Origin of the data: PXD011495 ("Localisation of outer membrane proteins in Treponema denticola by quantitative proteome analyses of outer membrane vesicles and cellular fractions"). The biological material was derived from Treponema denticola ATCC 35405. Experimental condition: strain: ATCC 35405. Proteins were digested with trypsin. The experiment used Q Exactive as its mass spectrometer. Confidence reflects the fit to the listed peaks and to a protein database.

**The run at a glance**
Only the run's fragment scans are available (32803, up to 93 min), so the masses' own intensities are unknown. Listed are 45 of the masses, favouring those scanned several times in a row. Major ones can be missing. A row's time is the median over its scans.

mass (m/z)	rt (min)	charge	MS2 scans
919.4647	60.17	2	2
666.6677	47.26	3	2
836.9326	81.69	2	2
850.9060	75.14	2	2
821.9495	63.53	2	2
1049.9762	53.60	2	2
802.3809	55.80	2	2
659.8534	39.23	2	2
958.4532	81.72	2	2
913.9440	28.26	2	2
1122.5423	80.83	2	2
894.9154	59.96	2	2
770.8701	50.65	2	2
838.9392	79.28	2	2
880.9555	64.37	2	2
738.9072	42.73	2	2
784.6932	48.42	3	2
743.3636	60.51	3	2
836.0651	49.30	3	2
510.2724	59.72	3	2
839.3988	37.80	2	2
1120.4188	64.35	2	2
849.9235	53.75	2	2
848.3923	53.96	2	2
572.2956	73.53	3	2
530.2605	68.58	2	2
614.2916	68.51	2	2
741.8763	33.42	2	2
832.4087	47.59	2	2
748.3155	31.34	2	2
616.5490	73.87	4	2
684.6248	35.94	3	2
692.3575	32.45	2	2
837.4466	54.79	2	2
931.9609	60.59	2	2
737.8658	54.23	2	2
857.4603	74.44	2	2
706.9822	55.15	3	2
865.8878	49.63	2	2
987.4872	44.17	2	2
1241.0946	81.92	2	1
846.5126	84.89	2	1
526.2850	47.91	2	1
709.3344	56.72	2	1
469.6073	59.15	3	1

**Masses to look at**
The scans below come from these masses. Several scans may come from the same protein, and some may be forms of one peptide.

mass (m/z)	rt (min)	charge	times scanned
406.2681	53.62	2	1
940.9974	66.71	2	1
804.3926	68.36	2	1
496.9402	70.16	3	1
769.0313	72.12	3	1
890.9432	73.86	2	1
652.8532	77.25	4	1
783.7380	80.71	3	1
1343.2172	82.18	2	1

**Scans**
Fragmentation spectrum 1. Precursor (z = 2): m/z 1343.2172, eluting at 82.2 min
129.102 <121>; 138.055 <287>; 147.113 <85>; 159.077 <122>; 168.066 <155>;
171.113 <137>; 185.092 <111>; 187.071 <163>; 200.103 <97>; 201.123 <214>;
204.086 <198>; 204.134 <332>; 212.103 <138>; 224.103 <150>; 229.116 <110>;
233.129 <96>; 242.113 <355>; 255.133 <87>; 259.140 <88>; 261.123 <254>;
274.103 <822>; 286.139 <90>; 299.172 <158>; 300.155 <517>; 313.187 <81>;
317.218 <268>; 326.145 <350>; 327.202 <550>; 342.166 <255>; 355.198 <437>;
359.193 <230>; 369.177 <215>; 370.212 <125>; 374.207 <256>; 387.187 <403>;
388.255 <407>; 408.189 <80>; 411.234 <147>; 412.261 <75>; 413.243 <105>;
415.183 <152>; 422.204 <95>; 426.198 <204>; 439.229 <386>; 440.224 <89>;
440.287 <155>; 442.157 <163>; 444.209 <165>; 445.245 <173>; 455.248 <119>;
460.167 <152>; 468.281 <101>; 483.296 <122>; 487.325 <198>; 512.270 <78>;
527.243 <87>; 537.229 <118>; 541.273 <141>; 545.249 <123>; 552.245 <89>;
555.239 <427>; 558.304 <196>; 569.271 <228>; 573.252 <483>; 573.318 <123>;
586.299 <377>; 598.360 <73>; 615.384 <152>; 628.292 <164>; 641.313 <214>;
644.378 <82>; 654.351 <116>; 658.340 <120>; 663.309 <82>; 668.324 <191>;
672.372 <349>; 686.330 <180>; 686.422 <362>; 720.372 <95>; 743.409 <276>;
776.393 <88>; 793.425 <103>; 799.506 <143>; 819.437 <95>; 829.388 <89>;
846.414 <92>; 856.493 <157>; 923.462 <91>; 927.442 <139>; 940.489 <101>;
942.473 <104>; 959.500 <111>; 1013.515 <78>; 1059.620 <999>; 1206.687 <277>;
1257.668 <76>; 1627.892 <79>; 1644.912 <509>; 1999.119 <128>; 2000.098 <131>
Rank 1: SADIGELPSGIPNNLFPYIAQVALGK isolated at M+1, probability 99%
From: UDP-glucose 4-epimerase (galE, Q73LV9)
Peak assignments:
| m/z | ion |
|---|---|
| 147.11 | y1 |
| 204.13 | y2 |
| 317.22 | y3 |
| 388.26 | y4 |
| 487.33 | y5 |
| 615.38 | y6 |
| 686.42 | y7 |
| 799.51 | y8 |
| 1059.62 | y10 |
| 1206.69 | y11 |
| 1644.91 | y15 |
| 1999.12 | y19 |
| 159.08 | b2 |
| 274.10 | b3 |
| 387.19 | b4 |
| 444.21 | b5 |
| 573.25 | b6 |
| 686.33 | b7 |
| 927.44 | b10 |
| 129.10 | y1-H2O |
| 598.36 | y6-NH3 |
| 1627.89 | y15-NH3 |
| 369.18 | b4-H2O |
| 426.20 | b5-H2O |
| 555.24 | b6-H2O |
| 668.32 | b7-H2O |
| 359.19 | a4 |
| 658.34 | a7 |
| 224.10 | int(PSG-H2O) |
| 242.11 | int(PSG) |
| 286.14 | int(DIG) |
| 299.17 | int(AQV) |
| 300.16 | int(ADI) |
| 313.19 | int(IAQ) |
| 326.15 | int(PNN) |
| 355.20 | int(LPSG) |
| 370.21 | int(AQVA) |
| 374.21 | int(PYI) |
| 408.19 | int(FPY) |
| 413.24 | int(IGEL) |
| 415.18 | int(DIGE) |
| 439.23 | int(IPNN) |
| 445.25 | int(PYIA) |
| 586.30 | int(PNNLF) |
| 672.37 | int(PYIAQV) |

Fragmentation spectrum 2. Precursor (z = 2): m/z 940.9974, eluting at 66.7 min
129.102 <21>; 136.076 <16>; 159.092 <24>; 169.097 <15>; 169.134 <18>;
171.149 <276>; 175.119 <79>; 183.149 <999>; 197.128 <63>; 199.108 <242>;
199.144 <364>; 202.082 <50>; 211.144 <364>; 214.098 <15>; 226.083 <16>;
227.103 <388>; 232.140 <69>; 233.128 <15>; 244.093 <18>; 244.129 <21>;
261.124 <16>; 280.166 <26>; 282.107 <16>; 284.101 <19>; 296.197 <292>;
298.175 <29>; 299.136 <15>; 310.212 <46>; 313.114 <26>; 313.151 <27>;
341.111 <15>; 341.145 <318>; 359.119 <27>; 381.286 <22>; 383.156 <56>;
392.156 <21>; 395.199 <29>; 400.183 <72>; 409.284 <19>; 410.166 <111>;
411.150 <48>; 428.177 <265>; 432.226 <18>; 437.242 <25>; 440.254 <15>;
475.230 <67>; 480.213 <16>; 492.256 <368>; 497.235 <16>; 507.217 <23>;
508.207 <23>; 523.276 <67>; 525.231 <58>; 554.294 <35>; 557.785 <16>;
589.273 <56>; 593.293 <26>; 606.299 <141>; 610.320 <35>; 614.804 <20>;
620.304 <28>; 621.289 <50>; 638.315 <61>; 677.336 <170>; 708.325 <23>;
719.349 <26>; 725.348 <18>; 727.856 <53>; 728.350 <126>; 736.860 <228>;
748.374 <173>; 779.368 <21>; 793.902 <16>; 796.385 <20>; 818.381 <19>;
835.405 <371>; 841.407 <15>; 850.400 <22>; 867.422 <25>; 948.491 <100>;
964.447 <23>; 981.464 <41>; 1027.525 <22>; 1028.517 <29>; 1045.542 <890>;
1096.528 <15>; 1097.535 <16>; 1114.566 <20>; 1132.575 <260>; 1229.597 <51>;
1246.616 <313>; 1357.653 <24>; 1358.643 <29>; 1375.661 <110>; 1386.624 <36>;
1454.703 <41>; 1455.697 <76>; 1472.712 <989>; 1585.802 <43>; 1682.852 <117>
Rank 1: VVPIPENSPISAANPYGR, probability 99%
From: UDP-glucose 4-epimerase (galE, Q73LV9)
Peak assignments:
| m/z | ion |
|---|---|
| 175.12 | y1 |
| 232.14 | y2 |
| 395.20 | y3 |
| 492.26 | y4 |
| 606.30 | y5 |
| 677.34 | y6 |
| 748.37 | y7 |
| 835.41 | y8 |
| 948.49 | y9 |
| 1045.54 | y10 |
| 523.28 | y10 2+ |
| 1132.58 | y11 |
| 1246.62 | y12 |
| 1375.66 | y13 |
| 1472.71 | y14 |
| 736.86 | y14 2+ |
| 1585.80 | y15 |
| 1682.85 | y16 |
| 199.14 | b2 |
| 296.20 | b3 |
| 409.28 | b4 |
| 475.23 | y4-NH3 |
| 589.27 | y5-NH3 |
| 818.38 | y8-NH3 |
| 1027.53 | y10-H2O |
| 1028.52 | y10-NH3 |
| 1114.57 | y11-H2O |
| 557.79 | y11-H2O 2+ |
| 1229.60 | y12-NH3 |
| 614.80 | y12-H2O 2+ |
| 1357.65 | y13-H2O |
| 1358.64 | y13-NH3 |
| 1454.70 | y14-H2O |
| 1455.70 | y14-NH3 |
| 727.86 | y14-H2O 2+ |
| 728.35 | y14-NH3 2+ |
| 171.15 | a2 |
| 381.29 | a4 |
| 169.13 | int(VP-CO) |
| 183.15 | int(PI-CO) |
| 197.13 | int(VP) |
| 199.11 | int(PE-CO) |
| 202.08 | int(NS) |
| 211.14 | int(PI) |
| 226.08 | int(EN-H2O) |
| 227.10 | int(PE) |
| 233.13 | int(PY-CO) |
| 244.09 | int(EN) |
| 261.12 | int(PY) |
| 280.17 | int(SPI-H2O) |
| 298.18 | int(SPI) |
| 299.14 | int(NSP) |
| 310.21 | int(VPI) |
| 341.15 | int(PEN) |
| 428.18 | int(PENS) |
| 437.24 | int(PIPE) |
| 440.25 | int(PISAA) |
| 525.23 | int(PENSP) |
| 554.29 | int(PISAAN) |
| 638.32 | int(PIPENS) |
| 136.08 | imm Y |

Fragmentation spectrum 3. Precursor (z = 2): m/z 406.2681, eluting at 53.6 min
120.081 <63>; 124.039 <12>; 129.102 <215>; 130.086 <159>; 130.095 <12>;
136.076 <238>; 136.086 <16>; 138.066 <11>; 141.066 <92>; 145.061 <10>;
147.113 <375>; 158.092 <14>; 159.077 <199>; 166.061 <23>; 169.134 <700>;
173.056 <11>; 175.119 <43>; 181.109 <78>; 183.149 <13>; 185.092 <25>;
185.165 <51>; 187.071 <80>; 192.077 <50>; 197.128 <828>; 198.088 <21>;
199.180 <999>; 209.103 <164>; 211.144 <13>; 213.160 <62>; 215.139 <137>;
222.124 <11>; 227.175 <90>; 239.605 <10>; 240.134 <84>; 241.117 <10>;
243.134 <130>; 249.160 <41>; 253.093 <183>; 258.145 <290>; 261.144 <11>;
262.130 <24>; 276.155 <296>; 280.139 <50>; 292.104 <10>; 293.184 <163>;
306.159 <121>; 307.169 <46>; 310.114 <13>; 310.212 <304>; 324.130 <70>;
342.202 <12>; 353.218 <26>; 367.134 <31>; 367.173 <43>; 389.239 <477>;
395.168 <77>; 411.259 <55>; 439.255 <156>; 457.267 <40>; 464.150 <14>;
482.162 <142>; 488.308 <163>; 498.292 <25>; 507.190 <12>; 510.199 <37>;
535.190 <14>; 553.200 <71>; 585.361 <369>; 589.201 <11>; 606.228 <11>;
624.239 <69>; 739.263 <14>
Rank 1: IIPVLEK, probability 95%
From: UDP-glucose 4-epimerase (galE, Q73LV9)
Peak assignments:
| m/z | ion |
|---|---|
| 147.11 | y1 |
| 276.16 | y2 |
| 389.24 | y3 |
| 488.31 | y4 |
| 585.36 | y5 |
| 293.18 | y5 2+ |
| 227.18 | b2 |
| 129.10 | y1-H2O |
| 130.09 | y1-NH3 |
| 258.15 | y2-H2O |
| 199.18 | a2 |
| 310.21 | int(IPV) |
| 342.20 | int(VLE) |
| 439.26 | int(PVLE) |

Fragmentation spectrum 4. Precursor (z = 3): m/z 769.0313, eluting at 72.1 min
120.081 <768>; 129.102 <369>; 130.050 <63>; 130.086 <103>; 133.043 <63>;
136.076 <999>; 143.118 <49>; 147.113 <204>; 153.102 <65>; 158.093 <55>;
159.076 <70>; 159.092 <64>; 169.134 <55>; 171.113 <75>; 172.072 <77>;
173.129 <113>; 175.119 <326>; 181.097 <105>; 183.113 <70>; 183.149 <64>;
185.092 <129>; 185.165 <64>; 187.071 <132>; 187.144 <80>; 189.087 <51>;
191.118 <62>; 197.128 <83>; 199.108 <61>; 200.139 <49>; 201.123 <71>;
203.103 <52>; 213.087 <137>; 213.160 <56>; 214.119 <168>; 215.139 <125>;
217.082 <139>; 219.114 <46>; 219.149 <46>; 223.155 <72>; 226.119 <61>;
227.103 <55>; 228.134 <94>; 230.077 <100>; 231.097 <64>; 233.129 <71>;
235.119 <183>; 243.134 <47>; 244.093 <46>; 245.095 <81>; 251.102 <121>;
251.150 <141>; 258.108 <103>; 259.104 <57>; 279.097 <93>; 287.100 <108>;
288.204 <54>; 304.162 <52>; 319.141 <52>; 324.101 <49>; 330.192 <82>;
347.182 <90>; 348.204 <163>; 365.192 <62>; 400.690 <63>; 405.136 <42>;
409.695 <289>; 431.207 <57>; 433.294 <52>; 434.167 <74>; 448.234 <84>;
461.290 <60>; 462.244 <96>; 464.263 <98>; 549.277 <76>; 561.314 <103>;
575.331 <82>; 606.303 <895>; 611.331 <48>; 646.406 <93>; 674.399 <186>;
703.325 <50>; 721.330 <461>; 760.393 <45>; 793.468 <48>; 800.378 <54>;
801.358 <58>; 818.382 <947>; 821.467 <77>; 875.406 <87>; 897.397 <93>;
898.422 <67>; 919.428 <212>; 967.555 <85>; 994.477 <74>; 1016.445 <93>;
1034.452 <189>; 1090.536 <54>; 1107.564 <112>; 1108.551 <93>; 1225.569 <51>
Rank 1: LPHLNVFGNDYDTPDGTC(cam)IR isolated at M+1, probability 99%
From: UDP-glucose 4-epimerase (galE, Q73LV9)
Peak assignments:
| m/z | ion |
|---|---|
| 175.12 | y1 |
| 288.20 | y2 |
| 448.23 | y3 |
| 549.28 | y4 |
| 606.30 | y5 |
| 721.33 | y6 |
| 818.38 | y7 |
| 409.70 | y7 2+ |
| 919.43 | y8 |
| 1034.45 | y9 |
| 348.20 | b3 |
| 461.29 | b4 |
| 575.33 | b5 |
| 674.40 | b6 |
| 821.47 | b7 |
| 1107.56 | b10 |
| 158.09 | y1-NH3 |
| 431.21 | y3-NH3 |
| 703.33 | y6-H2O |
| 800.38 | y7-H2O |
| 801.36 | y7-NH3 |
| 400.69 | y7-H2O 2+ |
| 1016.45 | y9-H2O |
| 330.19 | b3-H2O |
| 1090.54 | b10-NH3 |
| 183.15 | a2 |
| 433.29 | a4 |
| 646.41 | a6 |
| 793.47 | a7 |
| 159.08 | int(GT) |
| 171.11 | int(TP-CO) |
| 172.07 | int(GN) |
| 181.10 | int(TP-H2O) |
| 185.09 | int(PD-CO) |
| 189.09 | int(DT-CO) |
| 199.11 | int(TP) |
| 200.14 | int(LN-CO) |
| 213.09 | int(PD) |
| 214.12 | int(NV) |
| 217.08 | int(DT) |
| 223.16 | int(HL-CO) |
| 228.13 | int(LN) |
| 230.08 | int(ND) |
| 235.12 | int(PH) |
| 251.10 | int(DY-CO) |
| 251.15 | int(HL) |
| 279.10 | int(DY) |
| 287.10 | int(GND) |
| 319.14 | int(FGN) |
| 365.19 | int(HLN) |
| 434.17 | int(FGND) |
| 462.24 | int(PHLN) |
| 464.26 | int(HLNV) |
| 561.31 | int(PHLNV) |
| 120.08 | imm F |
| 133.04 | imm C(cam) |
| 136.08 | imm Y |

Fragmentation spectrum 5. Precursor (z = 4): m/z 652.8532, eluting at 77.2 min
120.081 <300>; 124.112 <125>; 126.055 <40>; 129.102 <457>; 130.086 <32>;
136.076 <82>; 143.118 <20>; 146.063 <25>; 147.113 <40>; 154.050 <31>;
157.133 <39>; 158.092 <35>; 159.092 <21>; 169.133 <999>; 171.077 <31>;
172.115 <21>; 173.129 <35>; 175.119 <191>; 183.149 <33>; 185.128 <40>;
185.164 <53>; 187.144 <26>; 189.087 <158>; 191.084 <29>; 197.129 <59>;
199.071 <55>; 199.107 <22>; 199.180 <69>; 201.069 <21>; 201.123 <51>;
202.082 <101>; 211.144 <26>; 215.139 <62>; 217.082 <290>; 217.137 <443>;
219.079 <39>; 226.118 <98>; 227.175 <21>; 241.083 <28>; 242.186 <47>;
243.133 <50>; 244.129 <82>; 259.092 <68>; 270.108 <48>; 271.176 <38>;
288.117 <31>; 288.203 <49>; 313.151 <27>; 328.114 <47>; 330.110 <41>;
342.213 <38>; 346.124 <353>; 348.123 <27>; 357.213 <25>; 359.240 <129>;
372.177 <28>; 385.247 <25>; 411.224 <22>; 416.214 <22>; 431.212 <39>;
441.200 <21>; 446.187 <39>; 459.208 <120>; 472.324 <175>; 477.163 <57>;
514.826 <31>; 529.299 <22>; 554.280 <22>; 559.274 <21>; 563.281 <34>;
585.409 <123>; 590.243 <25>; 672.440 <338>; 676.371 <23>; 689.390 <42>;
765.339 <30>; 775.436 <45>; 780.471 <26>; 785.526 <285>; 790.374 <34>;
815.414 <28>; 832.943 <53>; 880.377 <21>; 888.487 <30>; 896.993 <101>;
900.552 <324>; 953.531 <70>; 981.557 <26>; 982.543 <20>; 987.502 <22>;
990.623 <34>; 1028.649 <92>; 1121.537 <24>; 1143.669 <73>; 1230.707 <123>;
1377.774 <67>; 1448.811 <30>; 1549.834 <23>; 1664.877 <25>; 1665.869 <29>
Rank 1: LMSEEILKDTAFSDKDLSIIALR, probability 99%
From: UDP-glucose 4-epimerase (galE, Q73LV9)
Peak assignments:
| m/z | ion |
|---|---|
| 175.12 | y1 |
| 288.20 | y2 |
| 359.24 | y3 |
| 472.32 | y4 |
| 585.41 | y5 |
| 672.44 | y6 |
| 785.53 | y7 |
| 900.55 | y8 |
| 1028.65 | y9 |
| 514.83 | y9 2+ |
| 1143.67 | y10 |
| 1230.71 | y11 |
| 1377.77 | y12 |
| 689.39 | y12 2+ |
| 1448.81 | y13 |
| 775.44 | y14 2+ |
| 1664.88 | y15 |
| 832.94 | y15 2+ |
| 896.99 | y16 2+ |
| 953.53 | y17 2+ |
| 590.24 | b5 |
| 158.09 | y1-NH3 |
| 271.18 | y2-NH3 |
| 342.21 | y3-NH3 |
| 888.49 | y16-NH3 2+ |
| 217.14 | a2 |
| 157.13 | int(IA-CO) |
| 173.13 | int(LS-CO) |
| 185.13 | int(IA) |
| 189.09 | int(SE-CO) |
| 191.08 | int(MS-CO) |
| 199.07 | int(SE-H2O) |
| 199.18 | int(IL-CO) |
| 201.07 | int(MS-H2O) |
| 201.12 | int(LS) |
| 215.14 | int(EI-CO) |
| 217.08 | int(SE) |
| 219.08 | int(MS) |
| 227.18 | int(IL) |
| 241.08 | int(EE-H2O) |
| 242.19 | int(LK) |
| 243.13 | int(EI) |
| 244.13 | int(KD) |
| 259.09 | int(EE) |
| 270.11 | int(DTA-H2O) |
| 288.12 | int(DTA) |
| 328.11 | int(SEE-H2O) |
| 330.11 | int(MSE-H2O) |
| 346.12 | int(SEE) |
| 348.12 | int(MSE) |
| 357.21 | int(LKD) |
| 372.18 | int(EEI) |
| 385.25 | int(SIIA) |
| 416.21 | int(KDTA) |
| 446.19 | int(SDKD) |
| 459.21 | int(SEEI) |
| 477.16 | int(MSEE) |
| 120.08 | imm F |
| 1665.87 | y15 iso1 |

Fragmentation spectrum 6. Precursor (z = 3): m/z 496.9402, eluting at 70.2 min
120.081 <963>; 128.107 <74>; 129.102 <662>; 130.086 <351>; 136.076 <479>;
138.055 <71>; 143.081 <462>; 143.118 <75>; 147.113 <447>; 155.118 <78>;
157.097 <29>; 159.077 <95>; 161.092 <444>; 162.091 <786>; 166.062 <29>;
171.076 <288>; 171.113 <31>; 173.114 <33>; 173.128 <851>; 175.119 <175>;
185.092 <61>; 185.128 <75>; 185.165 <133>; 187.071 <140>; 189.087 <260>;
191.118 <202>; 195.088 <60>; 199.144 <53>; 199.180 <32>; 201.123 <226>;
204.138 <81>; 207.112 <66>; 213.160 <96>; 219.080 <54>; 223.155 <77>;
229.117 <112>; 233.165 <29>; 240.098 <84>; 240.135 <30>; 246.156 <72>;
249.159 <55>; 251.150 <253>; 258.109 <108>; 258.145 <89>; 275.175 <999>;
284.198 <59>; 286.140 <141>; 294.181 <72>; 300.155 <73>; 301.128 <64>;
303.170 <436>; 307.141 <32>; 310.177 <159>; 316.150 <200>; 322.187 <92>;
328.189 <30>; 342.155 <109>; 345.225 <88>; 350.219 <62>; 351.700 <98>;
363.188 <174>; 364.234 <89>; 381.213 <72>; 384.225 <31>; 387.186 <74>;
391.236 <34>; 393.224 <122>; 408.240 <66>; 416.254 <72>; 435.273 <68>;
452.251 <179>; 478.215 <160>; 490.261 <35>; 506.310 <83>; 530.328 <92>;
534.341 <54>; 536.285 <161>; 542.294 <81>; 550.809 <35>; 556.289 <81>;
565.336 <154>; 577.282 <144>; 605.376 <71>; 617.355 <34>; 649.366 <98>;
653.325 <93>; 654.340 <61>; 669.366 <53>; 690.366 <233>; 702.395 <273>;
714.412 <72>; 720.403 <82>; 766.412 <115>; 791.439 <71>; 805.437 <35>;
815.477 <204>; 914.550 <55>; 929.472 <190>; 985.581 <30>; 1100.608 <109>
Rank 1: STSIDAVIHLAAYK, probability 99%
From: UDP-glucose 4-epimerase (galE, Q73LV9)
Peak assignments:
| m/z | ion |
|---|---|
| 147.11 | y1 |
| 310.18 | y2 |
| 381.21 | y3 |
| 452.25 | y4 |
| 565.34 | y5 |
| 702.40 | y6 |
| 351.70 | y6 2+ |
| 815.48 | y7 |
| 408.24 | y7 2+ |
| 914.55 | y8 |
| 985.58 | y9 |
| 1100.61 | y10 |
| 550.81 | y10 2+ |
| 189.09 | b2 |
| 129.10 | y1-H2O |
| 130.09 | y1-NH3 |
| 542.29 | y10-NH3 2+ |
| 171.08 | b2-H2O |
| 258.11 | b3-H2O |
| 161.09 | a2 |
| 284.20 | int(AVI) |
| 286.14 | int(DAV) |
| 300.16 | int(IDA) |
| 316.15 | int(SID) |
| 322.19 | int(HLA) |
| 350.22 | int(VIH) |
| 364.23 | int(IHL) |
| 387.19 | int(SIDA) |
| 393.22 | int(HLAA) |
| 435.27 | int(IHLA) |
| 136.08 | imm Y |

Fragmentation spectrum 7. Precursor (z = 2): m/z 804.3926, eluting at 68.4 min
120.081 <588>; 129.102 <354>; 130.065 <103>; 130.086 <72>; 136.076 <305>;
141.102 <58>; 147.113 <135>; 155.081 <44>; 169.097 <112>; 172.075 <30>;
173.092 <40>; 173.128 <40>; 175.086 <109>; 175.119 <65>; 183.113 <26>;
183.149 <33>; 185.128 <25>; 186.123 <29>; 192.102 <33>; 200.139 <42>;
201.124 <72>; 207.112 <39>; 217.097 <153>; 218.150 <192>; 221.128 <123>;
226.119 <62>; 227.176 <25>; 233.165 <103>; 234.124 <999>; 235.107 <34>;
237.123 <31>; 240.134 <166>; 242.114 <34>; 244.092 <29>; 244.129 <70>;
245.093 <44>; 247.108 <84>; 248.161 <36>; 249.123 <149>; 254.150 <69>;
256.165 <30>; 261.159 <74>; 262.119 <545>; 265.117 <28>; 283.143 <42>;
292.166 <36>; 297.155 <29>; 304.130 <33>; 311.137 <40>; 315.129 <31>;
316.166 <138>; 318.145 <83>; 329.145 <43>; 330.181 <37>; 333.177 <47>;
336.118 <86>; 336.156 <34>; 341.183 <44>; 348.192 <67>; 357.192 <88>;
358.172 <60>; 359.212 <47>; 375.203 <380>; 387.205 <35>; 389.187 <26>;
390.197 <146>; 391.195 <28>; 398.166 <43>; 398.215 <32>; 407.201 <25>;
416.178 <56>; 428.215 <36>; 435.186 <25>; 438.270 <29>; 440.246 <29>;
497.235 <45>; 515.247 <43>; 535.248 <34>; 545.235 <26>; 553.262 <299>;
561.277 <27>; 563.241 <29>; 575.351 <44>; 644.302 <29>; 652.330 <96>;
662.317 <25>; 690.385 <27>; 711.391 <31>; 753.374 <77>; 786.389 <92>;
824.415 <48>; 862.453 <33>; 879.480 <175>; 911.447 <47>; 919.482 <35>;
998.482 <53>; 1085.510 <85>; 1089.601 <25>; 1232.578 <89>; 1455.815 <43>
Rank 1: NFIFSSSATVYGDAK isolated at M+1, probability 99%
From: UDP-glucose 4-epimerase (galE, Q73LV9)
Peak assignments:
| m/z | ion |
|---|---|
| 147.11 | y1 |
| 218.15 | y2 |
| 333.18 | y3 |
| 390.20 | y4 |
| 553.26 | y5 |
| 652.33 | y6 |
| 753.37 | y7 |
| 824.42 | y8 |
| 911.45 | y9 |
| 998.48 | y10 |
| 1085.51 | y11 |
| 1232.58 | y12 |
| 262.12 | b2 |
| 375.20 | b3 |
| 129.10 | y1-H2O |
| 130.09 | y1-NH3 |
| 200.14 | y2-H2O |
| 201.12 | y2-NH3 |
| 535.25 | y5-H2O |
| 245.09 | b2-NH3 |
| 357.19 | b3-H2O |
| 358.17 | b3-NH3 |
| 234.12 | a2 |
| 155.08 | int(AT-H2O) |
| 173.09 | int(AT) |
| 207.11 | int(FS-CO) |
| 217.10 | int(FS-H2O) |
| 233.17 | int(FI-CO) |
| 235.11 | int(FS) |
| 244.09 | int(GDA) |
| 261.16 | int(FI) |
| 330.18 | int(IFS-H2O) |
| 336.12 | int(YGD) |
| 348.19 | int(IFS) |
| 435.19 | int(VYGD) |
| 120.08 | imm F |
| 136.08 | imm Y |

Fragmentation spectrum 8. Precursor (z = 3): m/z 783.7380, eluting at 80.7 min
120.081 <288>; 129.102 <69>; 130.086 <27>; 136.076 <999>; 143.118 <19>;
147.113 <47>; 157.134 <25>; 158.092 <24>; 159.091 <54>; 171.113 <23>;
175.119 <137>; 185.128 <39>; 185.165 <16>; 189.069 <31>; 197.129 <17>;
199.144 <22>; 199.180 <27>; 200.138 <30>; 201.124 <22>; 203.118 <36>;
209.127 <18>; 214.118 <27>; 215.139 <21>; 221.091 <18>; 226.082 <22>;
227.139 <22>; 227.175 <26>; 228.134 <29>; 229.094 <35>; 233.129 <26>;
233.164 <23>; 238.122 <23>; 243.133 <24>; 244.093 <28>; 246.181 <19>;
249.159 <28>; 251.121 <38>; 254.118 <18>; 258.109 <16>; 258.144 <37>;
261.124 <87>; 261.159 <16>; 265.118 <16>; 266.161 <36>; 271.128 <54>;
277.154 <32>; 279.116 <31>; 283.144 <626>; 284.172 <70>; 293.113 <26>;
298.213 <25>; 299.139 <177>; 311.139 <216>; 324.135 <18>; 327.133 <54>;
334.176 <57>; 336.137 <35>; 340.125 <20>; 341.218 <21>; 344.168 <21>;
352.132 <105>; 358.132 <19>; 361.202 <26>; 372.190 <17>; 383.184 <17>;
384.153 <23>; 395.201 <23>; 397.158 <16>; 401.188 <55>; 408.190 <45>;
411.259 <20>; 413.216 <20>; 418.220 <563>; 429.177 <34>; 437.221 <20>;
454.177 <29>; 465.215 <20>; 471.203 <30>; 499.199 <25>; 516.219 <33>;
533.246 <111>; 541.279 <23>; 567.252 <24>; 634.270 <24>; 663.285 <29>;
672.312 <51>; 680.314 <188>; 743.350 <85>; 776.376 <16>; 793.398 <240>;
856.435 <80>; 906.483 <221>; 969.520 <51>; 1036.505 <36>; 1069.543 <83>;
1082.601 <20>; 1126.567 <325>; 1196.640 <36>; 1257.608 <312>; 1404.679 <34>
Rank 1: YYENNISGLVNLLLAMQEHK, probability 99%
From: UDP-glucose 4-epimerase (galE, Q73LV9)
Peak assignments:
| m/z | ion |
|---|---|
| 147.11 | y1 |
| 284.17 | y2 |
| 413.22 | y3 |
| 541.28 | y4 |
| 672.31 | y5 |
| 743.35 | y6 |
| 856.44 | y7 |
| 969.52 | y8 |
| 1082.60 | y9 |
| 1196.64 | y10 |
| 327.13 | b2 |
| 129.10 | y1-H2O |
| 130.09 | y1-NH3 |
| 266.16 | y2-H2O |
| 395.20 | y3-H2O |
| 299.14 | a2 |
| 258.14 | int(ISG) |
| 298.21 | int(LLA) |
| 340.13 | int(ENN-H2O) |
| 341.22 | int(NLL) |
| 358.13 | int(ENN) |
| 372.19 | int(NISG) |
| 136.08 | imm Y |
Apparently also in the isolation window: YFMGYLLFDGWR/2 at m/z 784.37, with y1 175.12, b2 311.14, y3 418.22, b4 499.20, y4 533.25, y5 680.31, y6 793.40, y7 906.48, y8 1069.54, y9 1126.57, y10 1257.61, y11 1404.68

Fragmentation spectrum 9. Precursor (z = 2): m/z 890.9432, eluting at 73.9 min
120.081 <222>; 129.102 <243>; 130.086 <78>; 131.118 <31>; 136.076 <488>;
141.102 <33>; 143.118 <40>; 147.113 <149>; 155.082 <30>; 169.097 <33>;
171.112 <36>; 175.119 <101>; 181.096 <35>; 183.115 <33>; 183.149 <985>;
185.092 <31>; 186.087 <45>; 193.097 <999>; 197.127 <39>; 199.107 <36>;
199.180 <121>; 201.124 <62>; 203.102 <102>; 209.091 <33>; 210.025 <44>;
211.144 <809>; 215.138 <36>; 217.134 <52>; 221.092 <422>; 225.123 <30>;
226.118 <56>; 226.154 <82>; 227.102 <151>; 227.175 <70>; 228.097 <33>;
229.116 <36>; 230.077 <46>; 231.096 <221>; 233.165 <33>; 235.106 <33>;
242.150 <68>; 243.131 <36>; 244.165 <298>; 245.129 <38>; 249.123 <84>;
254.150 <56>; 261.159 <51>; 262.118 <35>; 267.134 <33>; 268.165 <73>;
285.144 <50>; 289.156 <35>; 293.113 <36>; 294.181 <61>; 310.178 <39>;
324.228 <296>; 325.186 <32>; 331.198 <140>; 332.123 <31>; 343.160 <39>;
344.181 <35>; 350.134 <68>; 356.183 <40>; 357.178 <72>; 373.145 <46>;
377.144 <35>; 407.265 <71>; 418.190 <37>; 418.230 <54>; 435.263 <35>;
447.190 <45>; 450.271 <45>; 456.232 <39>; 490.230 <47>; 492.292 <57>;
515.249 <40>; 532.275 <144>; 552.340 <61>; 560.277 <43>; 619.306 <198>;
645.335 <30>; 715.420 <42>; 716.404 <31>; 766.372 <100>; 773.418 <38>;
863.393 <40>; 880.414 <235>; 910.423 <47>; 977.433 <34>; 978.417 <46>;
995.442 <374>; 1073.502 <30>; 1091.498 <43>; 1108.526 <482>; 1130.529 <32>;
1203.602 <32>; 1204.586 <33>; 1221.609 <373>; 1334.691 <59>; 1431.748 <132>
Rank 1: GYEPIILDNFSNSSPK, probability 99%
From: UDP-glucose 4-epimerase (galE, Q73LV9)
Peak assignments:
| m/z | ion |
|---|---|
| 147.11 | y1 |
| 244.17 | y2 |
| 331.20 | y3 |
| 418.23 | y4 |
| 532.28 | y5 |
| 619.31 | y6 |
| 766.37 | y7 |
| 880.41 | y8 |
| 995.44 | y9 |
| 1108.53 | y10 |
| 1221.61 | y11 |
| 1334.69 | y12 |
| 1431.75 | y13 |
| 221.09 | b2 |
| 350.13 | b3 |
| 447.19 | b4 |
| 129.10 | y1-H2O |
| 130.09 | y1-NH3 |
| 226.15 | y2-H2O |
| 515.25 | y5-NH3 |
| 863.39 | y8-NH3 |
| 977.43 | y9-H2O |
| 978.42 | y9-NH3 |
| 1091.50 | y10-NH3 |
| 1203.60 | y11-H2O |
| 1204.59 | y11-NH3 |
| 332.12 | b3-H2O |
| 193.10 | a2 |
| 183.15 | int(PI-CO) |
| 185.09 | int(SP) |
| 199.11 | int(EP-CO) |
| 199.18 | int(II-CO) |
| 201.12 | int(LD-CO) |
| 209.09 | int(EP-H2O) |
| 211.14 | int(PI) |
| 227.10 | int(EP) |
| 227.18 | int(II) |
| 229.12 | int(LD) |
| 230.08 | int(DN) |
| 235.11 | int(FS) |
| 262.12 | int(NF) |
| 293.11 | int(YE) |
| 324.23 | int(PII) |
| 343.16 | int(LDN) |
| 377.14 | int(DNF) |
| 490.23 | int(LDNF) |
| 552.34 | int(PIILD) |
| 120.08 | imm F |
| 136.08 | imm Y |

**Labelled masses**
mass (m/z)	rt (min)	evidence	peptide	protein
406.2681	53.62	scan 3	IIPVLEK	galE
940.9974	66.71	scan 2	VVPIPENSPISAANPYGR	galE
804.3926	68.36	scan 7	NFIFSSSATVYGDAK isolated at M+1	galE
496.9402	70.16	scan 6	STSIDAVIHLAAYK	galE
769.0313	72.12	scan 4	LPHLNVFGNDYDTPDGTC(cam)IR isolated at M+1	galE
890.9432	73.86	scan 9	GYEPIILDNFSNSSPK	galE
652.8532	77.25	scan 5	LMSEEILKDTAFSDKDLSIIALR	galE
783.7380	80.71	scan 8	YYENNISGLVNLLLAMQEHK	galE
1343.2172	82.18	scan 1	SADIGELPSGIPNNLFPYIAQVALGK isolated at M+1	galE

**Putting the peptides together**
- Scans 1, 2, 3, 4, 5, 6, 7, 8 and 9: 9 peptides of UDP-glucose 4-epimerase (galE, Q73LV9). These scans cover residues 26-48, 73-86, 98-117, 120-152, 155-177 and 187-232 of its 339 residues.